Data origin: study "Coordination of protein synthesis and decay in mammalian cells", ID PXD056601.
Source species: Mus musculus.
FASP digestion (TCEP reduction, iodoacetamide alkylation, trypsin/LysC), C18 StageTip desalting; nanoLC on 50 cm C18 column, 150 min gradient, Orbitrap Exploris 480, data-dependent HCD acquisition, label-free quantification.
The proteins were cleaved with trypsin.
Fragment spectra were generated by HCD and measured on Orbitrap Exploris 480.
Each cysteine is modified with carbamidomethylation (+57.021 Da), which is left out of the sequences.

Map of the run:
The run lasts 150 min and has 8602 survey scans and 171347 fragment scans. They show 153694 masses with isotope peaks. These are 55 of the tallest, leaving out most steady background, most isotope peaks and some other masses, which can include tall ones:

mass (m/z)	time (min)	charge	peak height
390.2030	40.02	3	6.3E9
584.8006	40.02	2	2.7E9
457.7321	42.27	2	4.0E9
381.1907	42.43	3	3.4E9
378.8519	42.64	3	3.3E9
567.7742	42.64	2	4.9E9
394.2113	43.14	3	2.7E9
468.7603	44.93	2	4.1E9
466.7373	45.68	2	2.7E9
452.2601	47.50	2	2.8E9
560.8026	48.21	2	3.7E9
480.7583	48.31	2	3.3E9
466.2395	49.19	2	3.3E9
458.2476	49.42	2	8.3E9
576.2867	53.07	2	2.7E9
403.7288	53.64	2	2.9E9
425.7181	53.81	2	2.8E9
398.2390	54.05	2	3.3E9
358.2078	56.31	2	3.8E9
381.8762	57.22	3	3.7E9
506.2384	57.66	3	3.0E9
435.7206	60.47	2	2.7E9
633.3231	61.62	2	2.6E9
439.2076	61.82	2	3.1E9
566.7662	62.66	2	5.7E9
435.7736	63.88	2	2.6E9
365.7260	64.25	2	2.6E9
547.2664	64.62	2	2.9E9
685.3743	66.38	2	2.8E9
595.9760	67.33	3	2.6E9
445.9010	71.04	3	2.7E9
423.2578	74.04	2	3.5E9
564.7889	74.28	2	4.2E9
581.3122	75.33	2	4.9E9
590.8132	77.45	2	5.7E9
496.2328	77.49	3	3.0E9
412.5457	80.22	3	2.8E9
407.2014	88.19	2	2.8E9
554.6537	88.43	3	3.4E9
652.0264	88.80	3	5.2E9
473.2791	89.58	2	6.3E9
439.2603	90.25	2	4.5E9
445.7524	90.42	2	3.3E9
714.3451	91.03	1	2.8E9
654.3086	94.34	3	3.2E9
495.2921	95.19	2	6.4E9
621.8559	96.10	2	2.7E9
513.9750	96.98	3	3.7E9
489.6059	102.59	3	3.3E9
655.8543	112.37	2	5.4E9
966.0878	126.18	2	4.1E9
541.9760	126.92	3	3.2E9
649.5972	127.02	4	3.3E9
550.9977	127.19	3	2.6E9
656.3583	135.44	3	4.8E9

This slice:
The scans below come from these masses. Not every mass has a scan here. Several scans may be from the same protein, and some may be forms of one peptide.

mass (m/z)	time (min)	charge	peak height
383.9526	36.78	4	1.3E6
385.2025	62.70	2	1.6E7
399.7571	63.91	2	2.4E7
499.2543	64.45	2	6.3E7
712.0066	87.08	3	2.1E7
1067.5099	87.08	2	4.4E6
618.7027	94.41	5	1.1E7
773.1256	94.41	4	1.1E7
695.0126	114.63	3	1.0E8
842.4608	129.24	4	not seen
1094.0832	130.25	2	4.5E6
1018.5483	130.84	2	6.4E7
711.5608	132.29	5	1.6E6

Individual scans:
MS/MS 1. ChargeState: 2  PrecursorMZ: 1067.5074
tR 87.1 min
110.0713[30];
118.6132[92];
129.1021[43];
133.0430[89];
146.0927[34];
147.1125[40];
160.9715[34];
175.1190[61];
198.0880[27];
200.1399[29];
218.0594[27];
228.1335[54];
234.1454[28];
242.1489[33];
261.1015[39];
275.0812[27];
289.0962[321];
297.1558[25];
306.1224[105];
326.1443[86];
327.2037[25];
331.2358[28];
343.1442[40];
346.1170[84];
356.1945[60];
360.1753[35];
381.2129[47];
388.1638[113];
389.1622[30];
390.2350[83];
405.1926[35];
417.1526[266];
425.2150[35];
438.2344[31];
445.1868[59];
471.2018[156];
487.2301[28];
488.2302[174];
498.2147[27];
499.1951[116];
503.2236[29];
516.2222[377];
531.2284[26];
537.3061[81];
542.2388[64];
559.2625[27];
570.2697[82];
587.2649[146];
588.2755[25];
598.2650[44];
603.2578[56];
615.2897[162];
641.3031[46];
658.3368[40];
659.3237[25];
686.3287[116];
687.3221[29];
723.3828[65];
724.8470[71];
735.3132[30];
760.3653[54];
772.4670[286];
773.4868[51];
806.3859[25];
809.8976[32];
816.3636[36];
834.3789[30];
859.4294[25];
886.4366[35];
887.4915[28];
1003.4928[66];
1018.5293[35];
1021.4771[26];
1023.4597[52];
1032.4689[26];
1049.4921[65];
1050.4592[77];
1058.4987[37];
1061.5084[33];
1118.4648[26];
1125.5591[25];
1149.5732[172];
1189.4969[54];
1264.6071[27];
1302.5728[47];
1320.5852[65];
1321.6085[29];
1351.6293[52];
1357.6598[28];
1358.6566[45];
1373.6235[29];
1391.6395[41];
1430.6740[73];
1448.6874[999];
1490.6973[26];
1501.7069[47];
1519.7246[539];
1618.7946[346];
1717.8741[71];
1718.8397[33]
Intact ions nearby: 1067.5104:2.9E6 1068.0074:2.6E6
Fragment matches: y(1)+ 147.1125, y(3)+ 331.2358, y(7)+ 772.4670, y(8)+ 887.4915, y(9)+ 1018.5293, y(10)+ 1149.5732, y(11)+ 1264.6071, y(12)+ 1351.6293, y(13)+ 1448.6874, y(13)++ 724.8470, y(14)+ 1519.7246, y(14)++ 760.3653, y(15)+ 1618.7946, y(15)++ 809.8976, y(16)+ 1717.8741, y(16)++ 859.4294, b(3)+ 289.0962, b(4)+ 417.1526, b(5)+ 516.2222, b(6)+ 615.2897, b(7)+ 686.3287, y(1)-H2O+ 129.1021, y(13)-H2O+ 1430.6740, y(14)-H2O+ 1501.7069, b(5)-H2O+ 498.2147, b(5)-NH3+ 499.1951, b(6)-NH3+ 598.2650, a(3)+ 261.1015, a(4)+ 389.1622, a(5)+ 488.2302, a(7)+ 658.3368, parent-H2O++ 1058.4987, int(QV-CO) 200.1399, int(GC) 218.0594, int(QV) 228.1335, int(QVV) 327.2037, int(GCQ) 346.1170, int(CQV) 388.1638, int(GCQV) 445.1868, int(CQVV) 487.2301, immonium C(cam) 133.0430
Call: AGCQVVAPSDMMDGRVEAIK
Chance of being right: 0.99

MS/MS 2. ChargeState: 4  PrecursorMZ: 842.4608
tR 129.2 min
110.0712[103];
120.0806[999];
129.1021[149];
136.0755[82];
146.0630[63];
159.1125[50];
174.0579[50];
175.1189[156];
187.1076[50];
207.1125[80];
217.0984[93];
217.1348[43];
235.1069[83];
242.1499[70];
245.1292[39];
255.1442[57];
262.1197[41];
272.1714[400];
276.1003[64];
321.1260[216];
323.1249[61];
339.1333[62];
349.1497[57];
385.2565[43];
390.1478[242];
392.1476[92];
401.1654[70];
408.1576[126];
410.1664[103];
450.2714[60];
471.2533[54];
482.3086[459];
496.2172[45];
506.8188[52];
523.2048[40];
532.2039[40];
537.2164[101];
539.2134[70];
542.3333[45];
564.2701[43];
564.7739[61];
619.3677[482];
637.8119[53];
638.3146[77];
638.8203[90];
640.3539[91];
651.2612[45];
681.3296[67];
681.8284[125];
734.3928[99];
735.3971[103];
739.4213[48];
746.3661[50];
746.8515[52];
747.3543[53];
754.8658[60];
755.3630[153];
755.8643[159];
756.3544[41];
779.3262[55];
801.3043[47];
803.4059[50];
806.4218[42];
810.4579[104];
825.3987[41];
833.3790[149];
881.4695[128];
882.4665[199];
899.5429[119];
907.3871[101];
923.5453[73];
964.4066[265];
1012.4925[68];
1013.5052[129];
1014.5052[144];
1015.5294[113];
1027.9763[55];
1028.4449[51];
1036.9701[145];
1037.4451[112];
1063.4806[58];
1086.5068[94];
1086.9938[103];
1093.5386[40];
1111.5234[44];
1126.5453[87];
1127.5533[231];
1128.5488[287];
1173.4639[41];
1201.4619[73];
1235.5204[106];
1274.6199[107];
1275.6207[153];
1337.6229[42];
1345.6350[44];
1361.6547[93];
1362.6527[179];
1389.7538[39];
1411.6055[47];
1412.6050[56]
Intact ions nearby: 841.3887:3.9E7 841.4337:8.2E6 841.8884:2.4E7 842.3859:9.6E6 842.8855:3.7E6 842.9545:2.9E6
Fragment matches: y(1)+ 175.1189, y(6)+ 640.3539, y(7)+ 739.4213, y(8)+ 810.4579, y(9)+ 923.5453, b(2)+ 187.1076, b(8)+ 899.5429, b(8)++ 450.2714, b(9)++ 506.8188, b(10)++ 542.3333, a(2)+ 159.1125, immonium H 110.0712, immonium F 120.0806
Call: SVFKPIVQIAVIESSESLDCQLLAVTHAGVR
Chance of being right: 0.90
Likely interfering peptide: SALQAIGVEAHQAIMIGDDIVGDVGGAQQCGMR [z=4] - b(5)+ 471.2533, y(6)+ 779.3262, y(8)+ 907.3871, y(9)+ 964.4066, y(10)+ 1063.4806, y(12)+ 1235.5204, b(14)+ 1389.7538

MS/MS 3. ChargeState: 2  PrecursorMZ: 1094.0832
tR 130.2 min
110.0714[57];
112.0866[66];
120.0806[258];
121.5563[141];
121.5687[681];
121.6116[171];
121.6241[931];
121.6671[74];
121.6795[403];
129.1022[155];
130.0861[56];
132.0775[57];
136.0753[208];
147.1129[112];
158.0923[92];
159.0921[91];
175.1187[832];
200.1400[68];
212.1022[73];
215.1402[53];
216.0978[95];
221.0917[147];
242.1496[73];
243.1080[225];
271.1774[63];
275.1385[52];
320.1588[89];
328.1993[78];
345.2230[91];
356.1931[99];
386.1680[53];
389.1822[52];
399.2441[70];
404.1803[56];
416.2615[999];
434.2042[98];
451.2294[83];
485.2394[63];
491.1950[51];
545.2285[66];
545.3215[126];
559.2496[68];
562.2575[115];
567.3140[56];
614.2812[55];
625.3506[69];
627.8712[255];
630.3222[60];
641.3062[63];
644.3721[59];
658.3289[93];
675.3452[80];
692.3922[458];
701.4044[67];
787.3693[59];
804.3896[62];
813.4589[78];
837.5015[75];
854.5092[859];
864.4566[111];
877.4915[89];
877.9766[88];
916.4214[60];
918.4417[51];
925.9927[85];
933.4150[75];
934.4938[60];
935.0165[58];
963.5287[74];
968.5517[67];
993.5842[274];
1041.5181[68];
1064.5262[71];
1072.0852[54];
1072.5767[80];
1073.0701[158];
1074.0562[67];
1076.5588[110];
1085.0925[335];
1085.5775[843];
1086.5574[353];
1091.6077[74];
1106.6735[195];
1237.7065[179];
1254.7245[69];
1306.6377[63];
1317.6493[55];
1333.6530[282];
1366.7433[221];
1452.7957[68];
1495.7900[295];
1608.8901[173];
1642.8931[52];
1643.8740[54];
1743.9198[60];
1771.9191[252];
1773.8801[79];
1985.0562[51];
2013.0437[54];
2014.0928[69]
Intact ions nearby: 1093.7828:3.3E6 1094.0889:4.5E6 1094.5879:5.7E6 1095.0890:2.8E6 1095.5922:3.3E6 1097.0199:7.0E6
Fragment matches: y(1)+ 175.1187, y(3)+ 345.2230, y(4)+ 416.2615, y(6)+ 644.3721, y(8)+ 854.5092, y(11)+ 1254.7245, y(11)++ 627.8712, y(12)++ 692.3922, y(14)++ 813.4589, y(15)++ 877.4915, y(16)++ 934.4938, b(2)+ 221.0917, b(3)+ 320.1588, b(4)+ 434.2042, b(5)+ 562.2575, b(6)+ 675.3452, b(7)+ 804.3896, b(8)+ 933.4150, b(11)+ 1333.6530, b(15)+ 1771.9191, b(18)+ 2013.0437, y(1)-NH3+ 158.0923, y(2)-NH3+ 271.1774, y(3)-NH3+ 328.1993, y(9)-NH3+ 993.5842, y(10)-NH3+ 1106.6735, y(11)-NH3+ 1237.7065, y(12)-NH3+ 1366.7433, y(13)-NH3+ 1495.7900, y(14)-NH3+ 1608.8901, y(16)-NH3++ 925.9927, b(5)-NH3+ 545.2285, b(6)-NH3+ 658.3289, b(7)-NH3+ 787.3693, a(18)+ 1985.0562, parent-H2O++ 1085.0925, parent-NH3++ 1085.5775, int(QL) 242.1496, int(NQ) 243.1080, int(NQL) 356.1931, int(PLVEAG) 567.3140, immonium R-NH3 112.0866, immonium Y 136.0753
Call: YGVNQLEEMLRPLVEAGLR
Chance of being right: 0.99

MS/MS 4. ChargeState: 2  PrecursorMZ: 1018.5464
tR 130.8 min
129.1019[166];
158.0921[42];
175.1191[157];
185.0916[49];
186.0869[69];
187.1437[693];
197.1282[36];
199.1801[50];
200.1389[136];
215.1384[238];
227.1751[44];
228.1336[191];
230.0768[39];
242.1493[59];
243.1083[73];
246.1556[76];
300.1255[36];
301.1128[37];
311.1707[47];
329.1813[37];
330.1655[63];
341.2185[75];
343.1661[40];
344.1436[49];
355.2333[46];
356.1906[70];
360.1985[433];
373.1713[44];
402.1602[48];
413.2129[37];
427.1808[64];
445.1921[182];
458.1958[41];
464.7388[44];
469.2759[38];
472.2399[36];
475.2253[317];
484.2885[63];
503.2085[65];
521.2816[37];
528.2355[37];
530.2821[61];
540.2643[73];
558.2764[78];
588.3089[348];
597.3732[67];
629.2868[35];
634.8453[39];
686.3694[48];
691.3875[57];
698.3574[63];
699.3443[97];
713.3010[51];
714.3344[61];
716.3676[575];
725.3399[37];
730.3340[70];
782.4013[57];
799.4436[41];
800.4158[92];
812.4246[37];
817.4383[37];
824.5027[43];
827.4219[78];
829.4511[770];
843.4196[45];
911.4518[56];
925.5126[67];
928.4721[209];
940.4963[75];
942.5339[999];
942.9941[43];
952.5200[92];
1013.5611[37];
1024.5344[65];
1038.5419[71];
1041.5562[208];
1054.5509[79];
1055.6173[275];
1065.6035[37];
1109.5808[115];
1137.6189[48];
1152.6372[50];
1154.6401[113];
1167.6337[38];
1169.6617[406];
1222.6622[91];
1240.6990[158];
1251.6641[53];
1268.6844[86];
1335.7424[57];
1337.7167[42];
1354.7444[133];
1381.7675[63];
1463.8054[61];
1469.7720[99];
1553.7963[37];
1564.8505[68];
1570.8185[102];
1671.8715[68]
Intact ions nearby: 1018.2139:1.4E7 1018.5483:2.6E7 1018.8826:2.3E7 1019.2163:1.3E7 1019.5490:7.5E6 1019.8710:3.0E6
Fragment matches: y(1)+ 175.1191, y(5)+ 725.3399, y(8)+ 1038.5419, y(9)+ 1109.5808, y(10)+ 1222.6622, y(11)+ 1335.7424, y(13)+ 1463.8054, y(14)+ 1564.8505, b(3)+ 373.1713, b(4)+ 472.2399, y(1)-NH3+ 158.0921, y(17)-NH3++ 952.5200
Call: DKEVTGALIASLINCYIR
Chance of being right: 0.85

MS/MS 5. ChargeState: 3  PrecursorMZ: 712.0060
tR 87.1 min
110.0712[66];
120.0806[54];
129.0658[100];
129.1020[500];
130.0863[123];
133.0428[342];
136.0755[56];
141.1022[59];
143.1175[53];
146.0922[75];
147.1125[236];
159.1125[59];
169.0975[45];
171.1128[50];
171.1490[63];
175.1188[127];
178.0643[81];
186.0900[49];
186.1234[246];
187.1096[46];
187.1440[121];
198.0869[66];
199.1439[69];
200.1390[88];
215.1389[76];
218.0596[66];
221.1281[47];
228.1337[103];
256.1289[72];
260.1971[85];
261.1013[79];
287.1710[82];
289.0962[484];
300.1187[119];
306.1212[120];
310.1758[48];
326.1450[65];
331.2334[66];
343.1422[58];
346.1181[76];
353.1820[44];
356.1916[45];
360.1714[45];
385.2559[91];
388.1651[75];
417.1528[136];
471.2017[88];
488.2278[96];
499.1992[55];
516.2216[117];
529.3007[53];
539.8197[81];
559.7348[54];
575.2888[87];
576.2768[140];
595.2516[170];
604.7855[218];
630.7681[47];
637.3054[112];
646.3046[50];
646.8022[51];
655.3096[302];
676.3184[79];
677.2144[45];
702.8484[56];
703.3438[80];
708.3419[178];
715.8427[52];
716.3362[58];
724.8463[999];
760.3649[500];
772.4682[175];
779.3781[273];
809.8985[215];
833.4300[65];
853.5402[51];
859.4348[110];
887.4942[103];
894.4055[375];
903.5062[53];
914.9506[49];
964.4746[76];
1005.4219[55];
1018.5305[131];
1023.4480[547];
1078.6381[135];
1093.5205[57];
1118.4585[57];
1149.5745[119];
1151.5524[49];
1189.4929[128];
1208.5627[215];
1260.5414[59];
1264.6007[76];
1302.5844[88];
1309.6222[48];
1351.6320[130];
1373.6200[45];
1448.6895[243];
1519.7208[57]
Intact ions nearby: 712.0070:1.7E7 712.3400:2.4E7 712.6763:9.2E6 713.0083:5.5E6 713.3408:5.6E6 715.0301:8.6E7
The same neutral mass as scan 1, in a different charge state and at about the same time. The peaks in common include that scan's y(11)+, y(12)+, y(13)+, y(13)++, y(14)+, y(14)++, y(15)++ and y(16)++.
Fragment matches: y(1)+ 147.1125, y(2)+ 260.1971, y(3)+ 331.2334, y(7)+ 772.4682, y(8)+ 887.4942, y(9)+ 1018.5305, y(10)+ 1149.5745, y(10)++ 575.2888, y(11)+ 1264.6007, y(12)+ 1351.6320, y(12)++ 676.3184, y(13)+ 1448.6895, y(13)++ 724.8463, y(14)+ 1519.7208, y(14)++ 760.3649, y(15)++ 809.8985, y(16)++ 859.4348, b(2)+ 129.0658, b(3)+ 289.0962, b(4)+ 417.1528, b(5)+ 516.2216, y(1)-H2O+ 129.1020, y(1)-NH3+ 130.0863, y(13)-H2O++ 715.8427, y(13)-NH3++ 716.3362, y(17)-NH3++ 914.9506, b(5)-NH3+ 499.1992, a(3)+ 261.1013, a(5)+ 488.2278, int(APS) 256.1289, int(PSD) 300.1187, int(GCQ) 346.1181, int(CQV) 388.1651, immonium C(cam) 133.0428
Call: AGCQVVAPSDMMDGRVEAIK
Chance of being right: 0.99

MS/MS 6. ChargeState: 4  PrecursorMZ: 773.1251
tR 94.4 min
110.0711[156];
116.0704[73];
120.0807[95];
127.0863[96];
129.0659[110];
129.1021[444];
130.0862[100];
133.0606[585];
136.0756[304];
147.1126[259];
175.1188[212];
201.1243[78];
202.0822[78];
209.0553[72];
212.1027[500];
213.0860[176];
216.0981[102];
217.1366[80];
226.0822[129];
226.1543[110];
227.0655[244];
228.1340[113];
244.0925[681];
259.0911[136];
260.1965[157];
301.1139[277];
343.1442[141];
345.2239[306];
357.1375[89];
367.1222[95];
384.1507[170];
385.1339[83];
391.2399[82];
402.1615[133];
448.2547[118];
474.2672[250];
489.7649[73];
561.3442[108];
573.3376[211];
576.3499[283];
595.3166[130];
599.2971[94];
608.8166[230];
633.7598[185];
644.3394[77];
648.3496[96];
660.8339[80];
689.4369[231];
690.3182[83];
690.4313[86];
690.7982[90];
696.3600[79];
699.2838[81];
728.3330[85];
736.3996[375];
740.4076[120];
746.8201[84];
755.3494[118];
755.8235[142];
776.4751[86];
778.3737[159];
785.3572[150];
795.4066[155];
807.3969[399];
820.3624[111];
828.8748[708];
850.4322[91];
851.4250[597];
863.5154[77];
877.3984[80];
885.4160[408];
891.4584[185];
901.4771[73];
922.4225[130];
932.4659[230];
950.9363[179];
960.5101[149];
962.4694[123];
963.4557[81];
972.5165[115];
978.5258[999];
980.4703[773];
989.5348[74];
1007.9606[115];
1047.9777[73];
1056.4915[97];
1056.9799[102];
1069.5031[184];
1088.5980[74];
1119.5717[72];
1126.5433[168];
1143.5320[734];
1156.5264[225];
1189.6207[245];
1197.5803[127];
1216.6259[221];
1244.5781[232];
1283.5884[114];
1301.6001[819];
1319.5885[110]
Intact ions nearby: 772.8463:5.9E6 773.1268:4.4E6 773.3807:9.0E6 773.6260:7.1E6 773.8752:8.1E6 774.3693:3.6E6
Fragment matches: y(1)+ 147.1126, y(2)+ 260.1965, y(3)+ 391.2399, y(6)+ 795.4066, y(7)+ 932.4659, y(9)+ 1126.5433, y(10)+ 1197.5803, y(10)++ 599.2971, y(12)++ 728.3330, y(13)++ 785.3572, y(14)++ 828.8748, y(15)++ 885.4160, y(16)++ 950.9363, y(17)++ 1007.9606, y(18)++ 1056.4915, b(2)+ 226.1543, b(6)+ 576.3499, b(7)+ 689.4369, b(7)++ 345.2239, b(8)+ 776.4751, b(10)+ 978.5258, b(10)++ 489.7649, b(12)+ 1189.6207, b(12)++ 595.3166, b(13)++ 660.8339, y(1)-H2O+ 129.1021, y(1)-NH3+ 130.0862, y(6)-NH3+ 778.3737, y(14)-NH3++ 820.3624, y(18)-NH3++ 1047.9777, b(10)-H2O+ 960.5101, int(PNM) 343.1442, int(PGPPV) 448.2547, immonium H 110.0711, immonium F 120.0807
Call: KPGPPVLSSDPNMLSNEEAGHHFEQMLK
Chance of being right: 0.99
Likely interfering peptide: DQGTYEDYVEGLR [z=2] - y(1)+ 175.1188, b(2)+ 244.0925, b(3)+ 301.1139, b(4)+ 402.1615, y(4)+ 474.2672, y(5)+ 573.3376, y(6)+ 736.3996, y(7)+ 851.4250, y(8)+ 980.4703, y(9)+ 1143.5320, y(10)+ 1244.5781, y(11)+ 1301.6001

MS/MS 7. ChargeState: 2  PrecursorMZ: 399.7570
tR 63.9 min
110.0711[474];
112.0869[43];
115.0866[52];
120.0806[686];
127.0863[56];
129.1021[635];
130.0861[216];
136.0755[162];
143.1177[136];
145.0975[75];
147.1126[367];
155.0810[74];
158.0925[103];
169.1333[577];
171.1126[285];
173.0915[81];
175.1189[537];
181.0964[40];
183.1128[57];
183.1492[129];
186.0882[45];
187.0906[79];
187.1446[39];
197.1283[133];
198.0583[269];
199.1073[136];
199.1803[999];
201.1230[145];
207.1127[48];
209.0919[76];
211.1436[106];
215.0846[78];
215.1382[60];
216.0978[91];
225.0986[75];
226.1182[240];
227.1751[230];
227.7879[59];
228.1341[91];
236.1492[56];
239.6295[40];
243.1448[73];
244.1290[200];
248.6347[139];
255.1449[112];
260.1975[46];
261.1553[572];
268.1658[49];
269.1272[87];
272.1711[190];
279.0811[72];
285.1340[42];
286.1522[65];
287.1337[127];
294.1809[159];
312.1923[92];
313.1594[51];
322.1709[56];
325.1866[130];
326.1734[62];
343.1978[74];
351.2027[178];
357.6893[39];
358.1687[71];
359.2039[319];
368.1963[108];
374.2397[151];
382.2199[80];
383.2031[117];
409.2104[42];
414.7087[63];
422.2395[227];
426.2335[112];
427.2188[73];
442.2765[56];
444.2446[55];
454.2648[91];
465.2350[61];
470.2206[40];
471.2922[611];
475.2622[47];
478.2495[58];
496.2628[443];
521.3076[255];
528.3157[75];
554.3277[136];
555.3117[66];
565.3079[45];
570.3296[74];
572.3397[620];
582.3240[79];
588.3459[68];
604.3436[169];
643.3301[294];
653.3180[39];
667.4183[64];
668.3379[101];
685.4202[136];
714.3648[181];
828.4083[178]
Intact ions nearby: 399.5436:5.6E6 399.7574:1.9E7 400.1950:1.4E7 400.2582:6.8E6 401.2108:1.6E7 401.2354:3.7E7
Fragment matches: y(1)+ 147.1126, y(2)+ 261.1553, y(3)+ 374.2397, y(4)+ 471.2922, y(4)++ 236.1492, y(5)+ 572.3397, y(6)+ 685.4202, b(2)+ 227.1751, y(1)-H2O+ 129.1021, y(1)-NH3+ 130.0861, y(2)-H2O+ 243.1448, y(2)-NH3+ 244.1290, y(4)-NH3+ 454.2648, y(5)-H2O+ 554.3277, y(5)-NH3+ 555.3117, y(6)-H2O+ 667.4183, a(2)+ 199.1803, int(ITP) 312.1923, int(PLN) 325.1866, int(TPLN) 426.2335
Call: IITPLNK
Chance of being right: 0.95
Likely interfering peptide: MM(ox)VAGFK [z=2] - b(2)+ 279.0811, y(2)+ 294.1809, y(3)+ 351.2027, y(4)+ 422.2395, y(5)+ 521.3076, y(6)+ 668.3379

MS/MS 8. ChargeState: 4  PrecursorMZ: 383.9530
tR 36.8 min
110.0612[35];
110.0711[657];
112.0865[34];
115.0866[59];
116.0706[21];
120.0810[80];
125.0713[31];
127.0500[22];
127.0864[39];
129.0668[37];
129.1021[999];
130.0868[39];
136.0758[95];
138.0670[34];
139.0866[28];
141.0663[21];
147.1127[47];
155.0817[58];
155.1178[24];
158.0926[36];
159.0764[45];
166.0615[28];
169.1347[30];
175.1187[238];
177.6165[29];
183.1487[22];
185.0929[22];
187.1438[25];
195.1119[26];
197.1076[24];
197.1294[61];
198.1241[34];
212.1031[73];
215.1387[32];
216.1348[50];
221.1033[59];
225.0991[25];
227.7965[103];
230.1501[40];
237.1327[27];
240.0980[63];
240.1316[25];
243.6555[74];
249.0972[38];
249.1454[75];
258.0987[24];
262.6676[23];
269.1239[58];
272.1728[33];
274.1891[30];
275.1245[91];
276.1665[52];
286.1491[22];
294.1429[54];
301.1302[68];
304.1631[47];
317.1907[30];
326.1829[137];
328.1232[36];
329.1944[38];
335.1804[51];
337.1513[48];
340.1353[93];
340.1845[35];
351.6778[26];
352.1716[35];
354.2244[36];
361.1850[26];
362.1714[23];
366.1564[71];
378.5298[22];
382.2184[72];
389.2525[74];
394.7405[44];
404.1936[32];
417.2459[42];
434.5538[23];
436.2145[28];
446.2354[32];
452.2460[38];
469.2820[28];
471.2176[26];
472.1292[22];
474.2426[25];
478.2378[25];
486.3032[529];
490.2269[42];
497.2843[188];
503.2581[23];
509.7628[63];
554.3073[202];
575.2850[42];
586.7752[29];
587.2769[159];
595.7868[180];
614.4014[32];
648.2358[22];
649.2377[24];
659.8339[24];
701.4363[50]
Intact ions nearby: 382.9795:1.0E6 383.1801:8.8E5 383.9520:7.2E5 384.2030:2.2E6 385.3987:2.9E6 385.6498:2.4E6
Fragment matches: y(1)+ 175.1187, y(2)+ 276.1665, y(3)+ 389.2525, y(4)+ 486.3032, y(4)++ 243.6555, y(5)+ 614.4014, y(6)+ 701.4363, y(7)++ 394.7405, y(8)++ 452.2460, y(9)++ 509.7628, y(11)++ 595.7868, y(12)++ 659.8339, b(2)+ 215.1387, y(1)-NH3+ 158.0926, y(4)-NH3+ 469.2820, y(11)-H2O++ 586.7752, y(11)-NH3++ 587.2769, b(2)-H2O+ 197.1294, a(2)+ 187.1438, immonium R-NH3 112.0865
Call: LTKGDDDSSKPITR
Chance of being right: 0.99

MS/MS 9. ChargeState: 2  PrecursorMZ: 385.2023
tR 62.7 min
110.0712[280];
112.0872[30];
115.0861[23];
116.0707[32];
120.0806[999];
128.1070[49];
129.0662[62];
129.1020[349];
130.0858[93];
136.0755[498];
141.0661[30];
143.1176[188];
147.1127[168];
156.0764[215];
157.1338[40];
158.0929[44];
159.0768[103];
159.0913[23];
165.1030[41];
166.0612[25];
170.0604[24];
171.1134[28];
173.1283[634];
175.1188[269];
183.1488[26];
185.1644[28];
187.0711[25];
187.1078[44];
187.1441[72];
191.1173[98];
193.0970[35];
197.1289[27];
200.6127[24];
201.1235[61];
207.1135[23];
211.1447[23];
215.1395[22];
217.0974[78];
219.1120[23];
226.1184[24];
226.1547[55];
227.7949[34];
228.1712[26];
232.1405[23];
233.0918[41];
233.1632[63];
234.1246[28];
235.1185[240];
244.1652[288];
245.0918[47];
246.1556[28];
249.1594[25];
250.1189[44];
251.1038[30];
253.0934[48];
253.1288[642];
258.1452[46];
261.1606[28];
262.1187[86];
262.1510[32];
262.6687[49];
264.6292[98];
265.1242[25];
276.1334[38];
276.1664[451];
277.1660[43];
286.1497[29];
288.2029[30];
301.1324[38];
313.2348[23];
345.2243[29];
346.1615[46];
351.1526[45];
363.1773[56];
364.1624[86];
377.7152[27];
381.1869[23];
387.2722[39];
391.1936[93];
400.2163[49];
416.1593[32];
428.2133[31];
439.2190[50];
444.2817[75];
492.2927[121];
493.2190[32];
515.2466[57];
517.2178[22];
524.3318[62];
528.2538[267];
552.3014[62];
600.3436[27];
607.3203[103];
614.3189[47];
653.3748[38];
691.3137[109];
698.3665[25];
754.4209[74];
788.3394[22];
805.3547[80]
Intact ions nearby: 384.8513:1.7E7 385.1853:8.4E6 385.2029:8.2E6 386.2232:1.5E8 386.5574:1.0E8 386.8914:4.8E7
Fragment matches: y(1)+ 156.0764, y(2)+ 253.1288, y(3)+ 381.1869, y(4)+ 528.2538, y(4)++ 264.6292, y(6)+ 698.3665, b(2)+ 129.0662, b(6)+ 614.3189, y(2)-H2O+ 235.1185, y(3)-H2O+ 363.1773, y(3)-NH3+ 364.1624, immonium H 110.0712, immonium F 120.0806
Call: AGIFQPH
Chance of being right: 0.98

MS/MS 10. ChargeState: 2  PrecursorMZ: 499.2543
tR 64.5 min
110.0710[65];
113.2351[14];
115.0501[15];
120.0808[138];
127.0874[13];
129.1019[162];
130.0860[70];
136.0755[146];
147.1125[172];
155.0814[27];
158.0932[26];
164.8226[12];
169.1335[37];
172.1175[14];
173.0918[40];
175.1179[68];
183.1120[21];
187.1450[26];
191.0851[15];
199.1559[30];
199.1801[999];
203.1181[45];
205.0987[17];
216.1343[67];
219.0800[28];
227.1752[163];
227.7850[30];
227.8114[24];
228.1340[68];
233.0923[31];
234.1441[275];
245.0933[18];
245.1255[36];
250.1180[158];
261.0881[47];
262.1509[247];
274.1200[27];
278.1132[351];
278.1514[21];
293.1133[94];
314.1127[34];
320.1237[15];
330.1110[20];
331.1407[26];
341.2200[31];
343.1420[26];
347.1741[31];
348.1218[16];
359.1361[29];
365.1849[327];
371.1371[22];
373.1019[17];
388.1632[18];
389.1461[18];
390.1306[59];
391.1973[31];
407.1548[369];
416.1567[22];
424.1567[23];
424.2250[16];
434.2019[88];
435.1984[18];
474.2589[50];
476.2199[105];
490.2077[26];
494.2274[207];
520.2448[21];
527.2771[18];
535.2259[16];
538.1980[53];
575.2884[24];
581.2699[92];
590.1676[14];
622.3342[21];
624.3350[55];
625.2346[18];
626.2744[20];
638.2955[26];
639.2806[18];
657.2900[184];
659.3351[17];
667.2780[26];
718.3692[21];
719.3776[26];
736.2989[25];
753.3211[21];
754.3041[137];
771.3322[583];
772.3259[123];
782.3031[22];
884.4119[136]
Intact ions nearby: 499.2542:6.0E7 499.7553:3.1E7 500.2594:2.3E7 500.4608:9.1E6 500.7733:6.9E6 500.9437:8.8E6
Fragment matches: y(1)+ 147.1125, y(2)+ 234.1441, y(3)+ 365.1849, y(4)+ 494.2274, y(5)+ 657.2900, y(6)+ 771.3322, y(7)+ 884.4119, b(2)+ 227.1752, b(3)+ 341.2200, y(1)-H2O+ 129.1019, y(1)-NH3+ 130.0860, y(2)-H2O+ 216.1343, y(3)-H2O+ 347.1741, y(4)-H2O+ 476.2199, y(5)-H2O+ 639.2806, y(6)-H2O+ 753.3211, y(6)-NH3+ 754.3041, y(7)-NH3++ 434.2019, a(2)+ 199.1801, int(MS-CO) 191.0851, int(MS) 219.0800, int(IN) 228.1340, int(NY-CO) 250.1180, int(EM) 261.0881, int(NY) 278.1132, int(YE) 293.1133, int(EMS-H2O) 330.1110, int(EMS) 348.1218, int(NYE-H2O) 389.1461, int(INY) 391.1973, int(NYE) 407.1548, int(NYEM) 538.1980, immonium Y 136.0755
Call: LINYEMSK
Chance of being right: 0.99

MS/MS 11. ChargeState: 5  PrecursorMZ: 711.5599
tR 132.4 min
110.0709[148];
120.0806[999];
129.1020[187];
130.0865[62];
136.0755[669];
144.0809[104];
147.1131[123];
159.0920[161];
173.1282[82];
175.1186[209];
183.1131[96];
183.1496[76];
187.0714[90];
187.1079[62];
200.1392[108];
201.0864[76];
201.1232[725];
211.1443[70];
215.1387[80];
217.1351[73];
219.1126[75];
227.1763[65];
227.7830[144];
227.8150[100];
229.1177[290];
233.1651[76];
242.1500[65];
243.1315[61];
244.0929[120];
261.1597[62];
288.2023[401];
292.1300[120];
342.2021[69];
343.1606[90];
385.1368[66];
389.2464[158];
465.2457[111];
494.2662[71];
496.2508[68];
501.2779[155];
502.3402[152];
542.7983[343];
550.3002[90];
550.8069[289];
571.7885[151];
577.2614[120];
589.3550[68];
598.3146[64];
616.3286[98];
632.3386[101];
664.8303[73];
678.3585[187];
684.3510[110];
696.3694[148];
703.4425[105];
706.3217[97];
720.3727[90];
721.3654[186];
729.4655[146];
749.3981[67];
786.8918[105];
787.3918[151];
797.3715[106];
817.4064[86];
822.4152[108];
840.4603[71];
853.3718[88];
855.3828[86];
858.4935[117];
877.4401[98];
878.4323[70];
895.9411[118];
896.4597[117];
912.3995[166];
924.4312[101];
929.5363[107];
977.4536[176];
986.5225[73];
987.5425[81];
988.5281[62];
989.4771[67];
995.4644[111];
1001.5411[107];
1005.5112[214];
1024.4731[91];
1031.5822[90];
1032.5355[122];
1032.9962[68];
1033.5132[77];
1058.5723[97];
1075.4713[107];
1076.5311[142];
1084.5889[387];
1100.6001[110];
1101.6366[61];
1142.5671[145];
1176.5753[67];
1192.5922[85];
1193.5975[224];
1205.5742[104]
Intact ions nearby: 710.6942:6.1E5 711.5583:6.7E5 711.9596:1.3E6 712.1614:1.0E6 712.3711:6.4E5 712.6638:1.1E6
Fragment matches: y(1)+ 175.1186, y(2)+ 288.2023, y(4)+ 550.3002, y(6)+ 678.3585, y(7)+ 749.3981, y(8)+ 877.4401, y(10)+ 1005.5112, y(11)+ 1142.5671, y(11)++ 571.7885, y(12)++ 664.8303, y(13)++ 721.3654, y(14)++ 786.8918, y(15)++ 822.4152, y(16)++ 895.9411, b(6)+ 720.3727, b(7)+ 817.4064, b(9)+ 1001.5411, b(9)++ 501.2779, b(10)+ 1100.6001, b(10)++ 550.8069, b(11)++ 632.3386, b(12)++ 696.3694, immonium H 110.0709, immonium F 120.0806, immonium Y 136.0755, immonium W 159.0920, y(14)++ 13C 787.3918
Call: DKHPELPLAVYQVSGEFAMLWHGAQAGAFDLR
Chance of being right: 0.99

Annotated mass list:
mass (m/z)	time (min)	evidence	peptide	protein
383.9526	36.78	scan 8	LTKGDDDSSKPITR	Gpalpp1
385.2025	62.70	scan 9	AGIFQPH	Nup155
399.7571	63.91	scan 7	IITPLNK	Nup155
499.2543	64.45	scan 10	LINYEMSK	Mpc1
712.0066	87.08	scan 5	AGCQVVAPSDMMDGRVEAIK	Alad
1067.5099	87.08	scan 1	AGCQVVAPSDMMDGRVEAIK	Alad
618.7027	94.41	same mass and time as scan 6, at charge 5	KPGPPVLSSDPNMLSNEEAGHHFEQMLK	Nup155
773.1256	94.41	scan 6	KPGPPVLSSDPNMLSNEEAGHHFEQMLK	Nup155
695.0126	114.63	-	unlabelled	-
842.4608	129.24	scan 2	SVFKPIVQIAVIESSESLDCQLLAVTHAGVR	Nup155
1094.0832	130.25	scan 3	YGVNQLEEMLRPLVEAGLR	Alad
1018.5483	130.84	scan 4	DKEVTGALIASLINCYIR	Nup155
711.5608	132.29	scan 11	DKHPELPLAVYQVSGEFAMLWHGAQAGAFDLR	Alad

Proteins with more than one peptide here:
- Scans 1, 3, 5 and 11: 3 peptides of Delta-aminolevulinic acid dehydratase (Alad, P10518). These scans cover residues 56-74, 160-179 and 266-297 of its 330 residues.
- Scans 2, 4, 6, 7 and 9: 5 peptides of Nuclear pore complex protein Nup155 (Nup155, Q99P88). These scans cover residues 154-160, 337-367, 472-478, 830-847 and 998-1025 of its 1391 residues.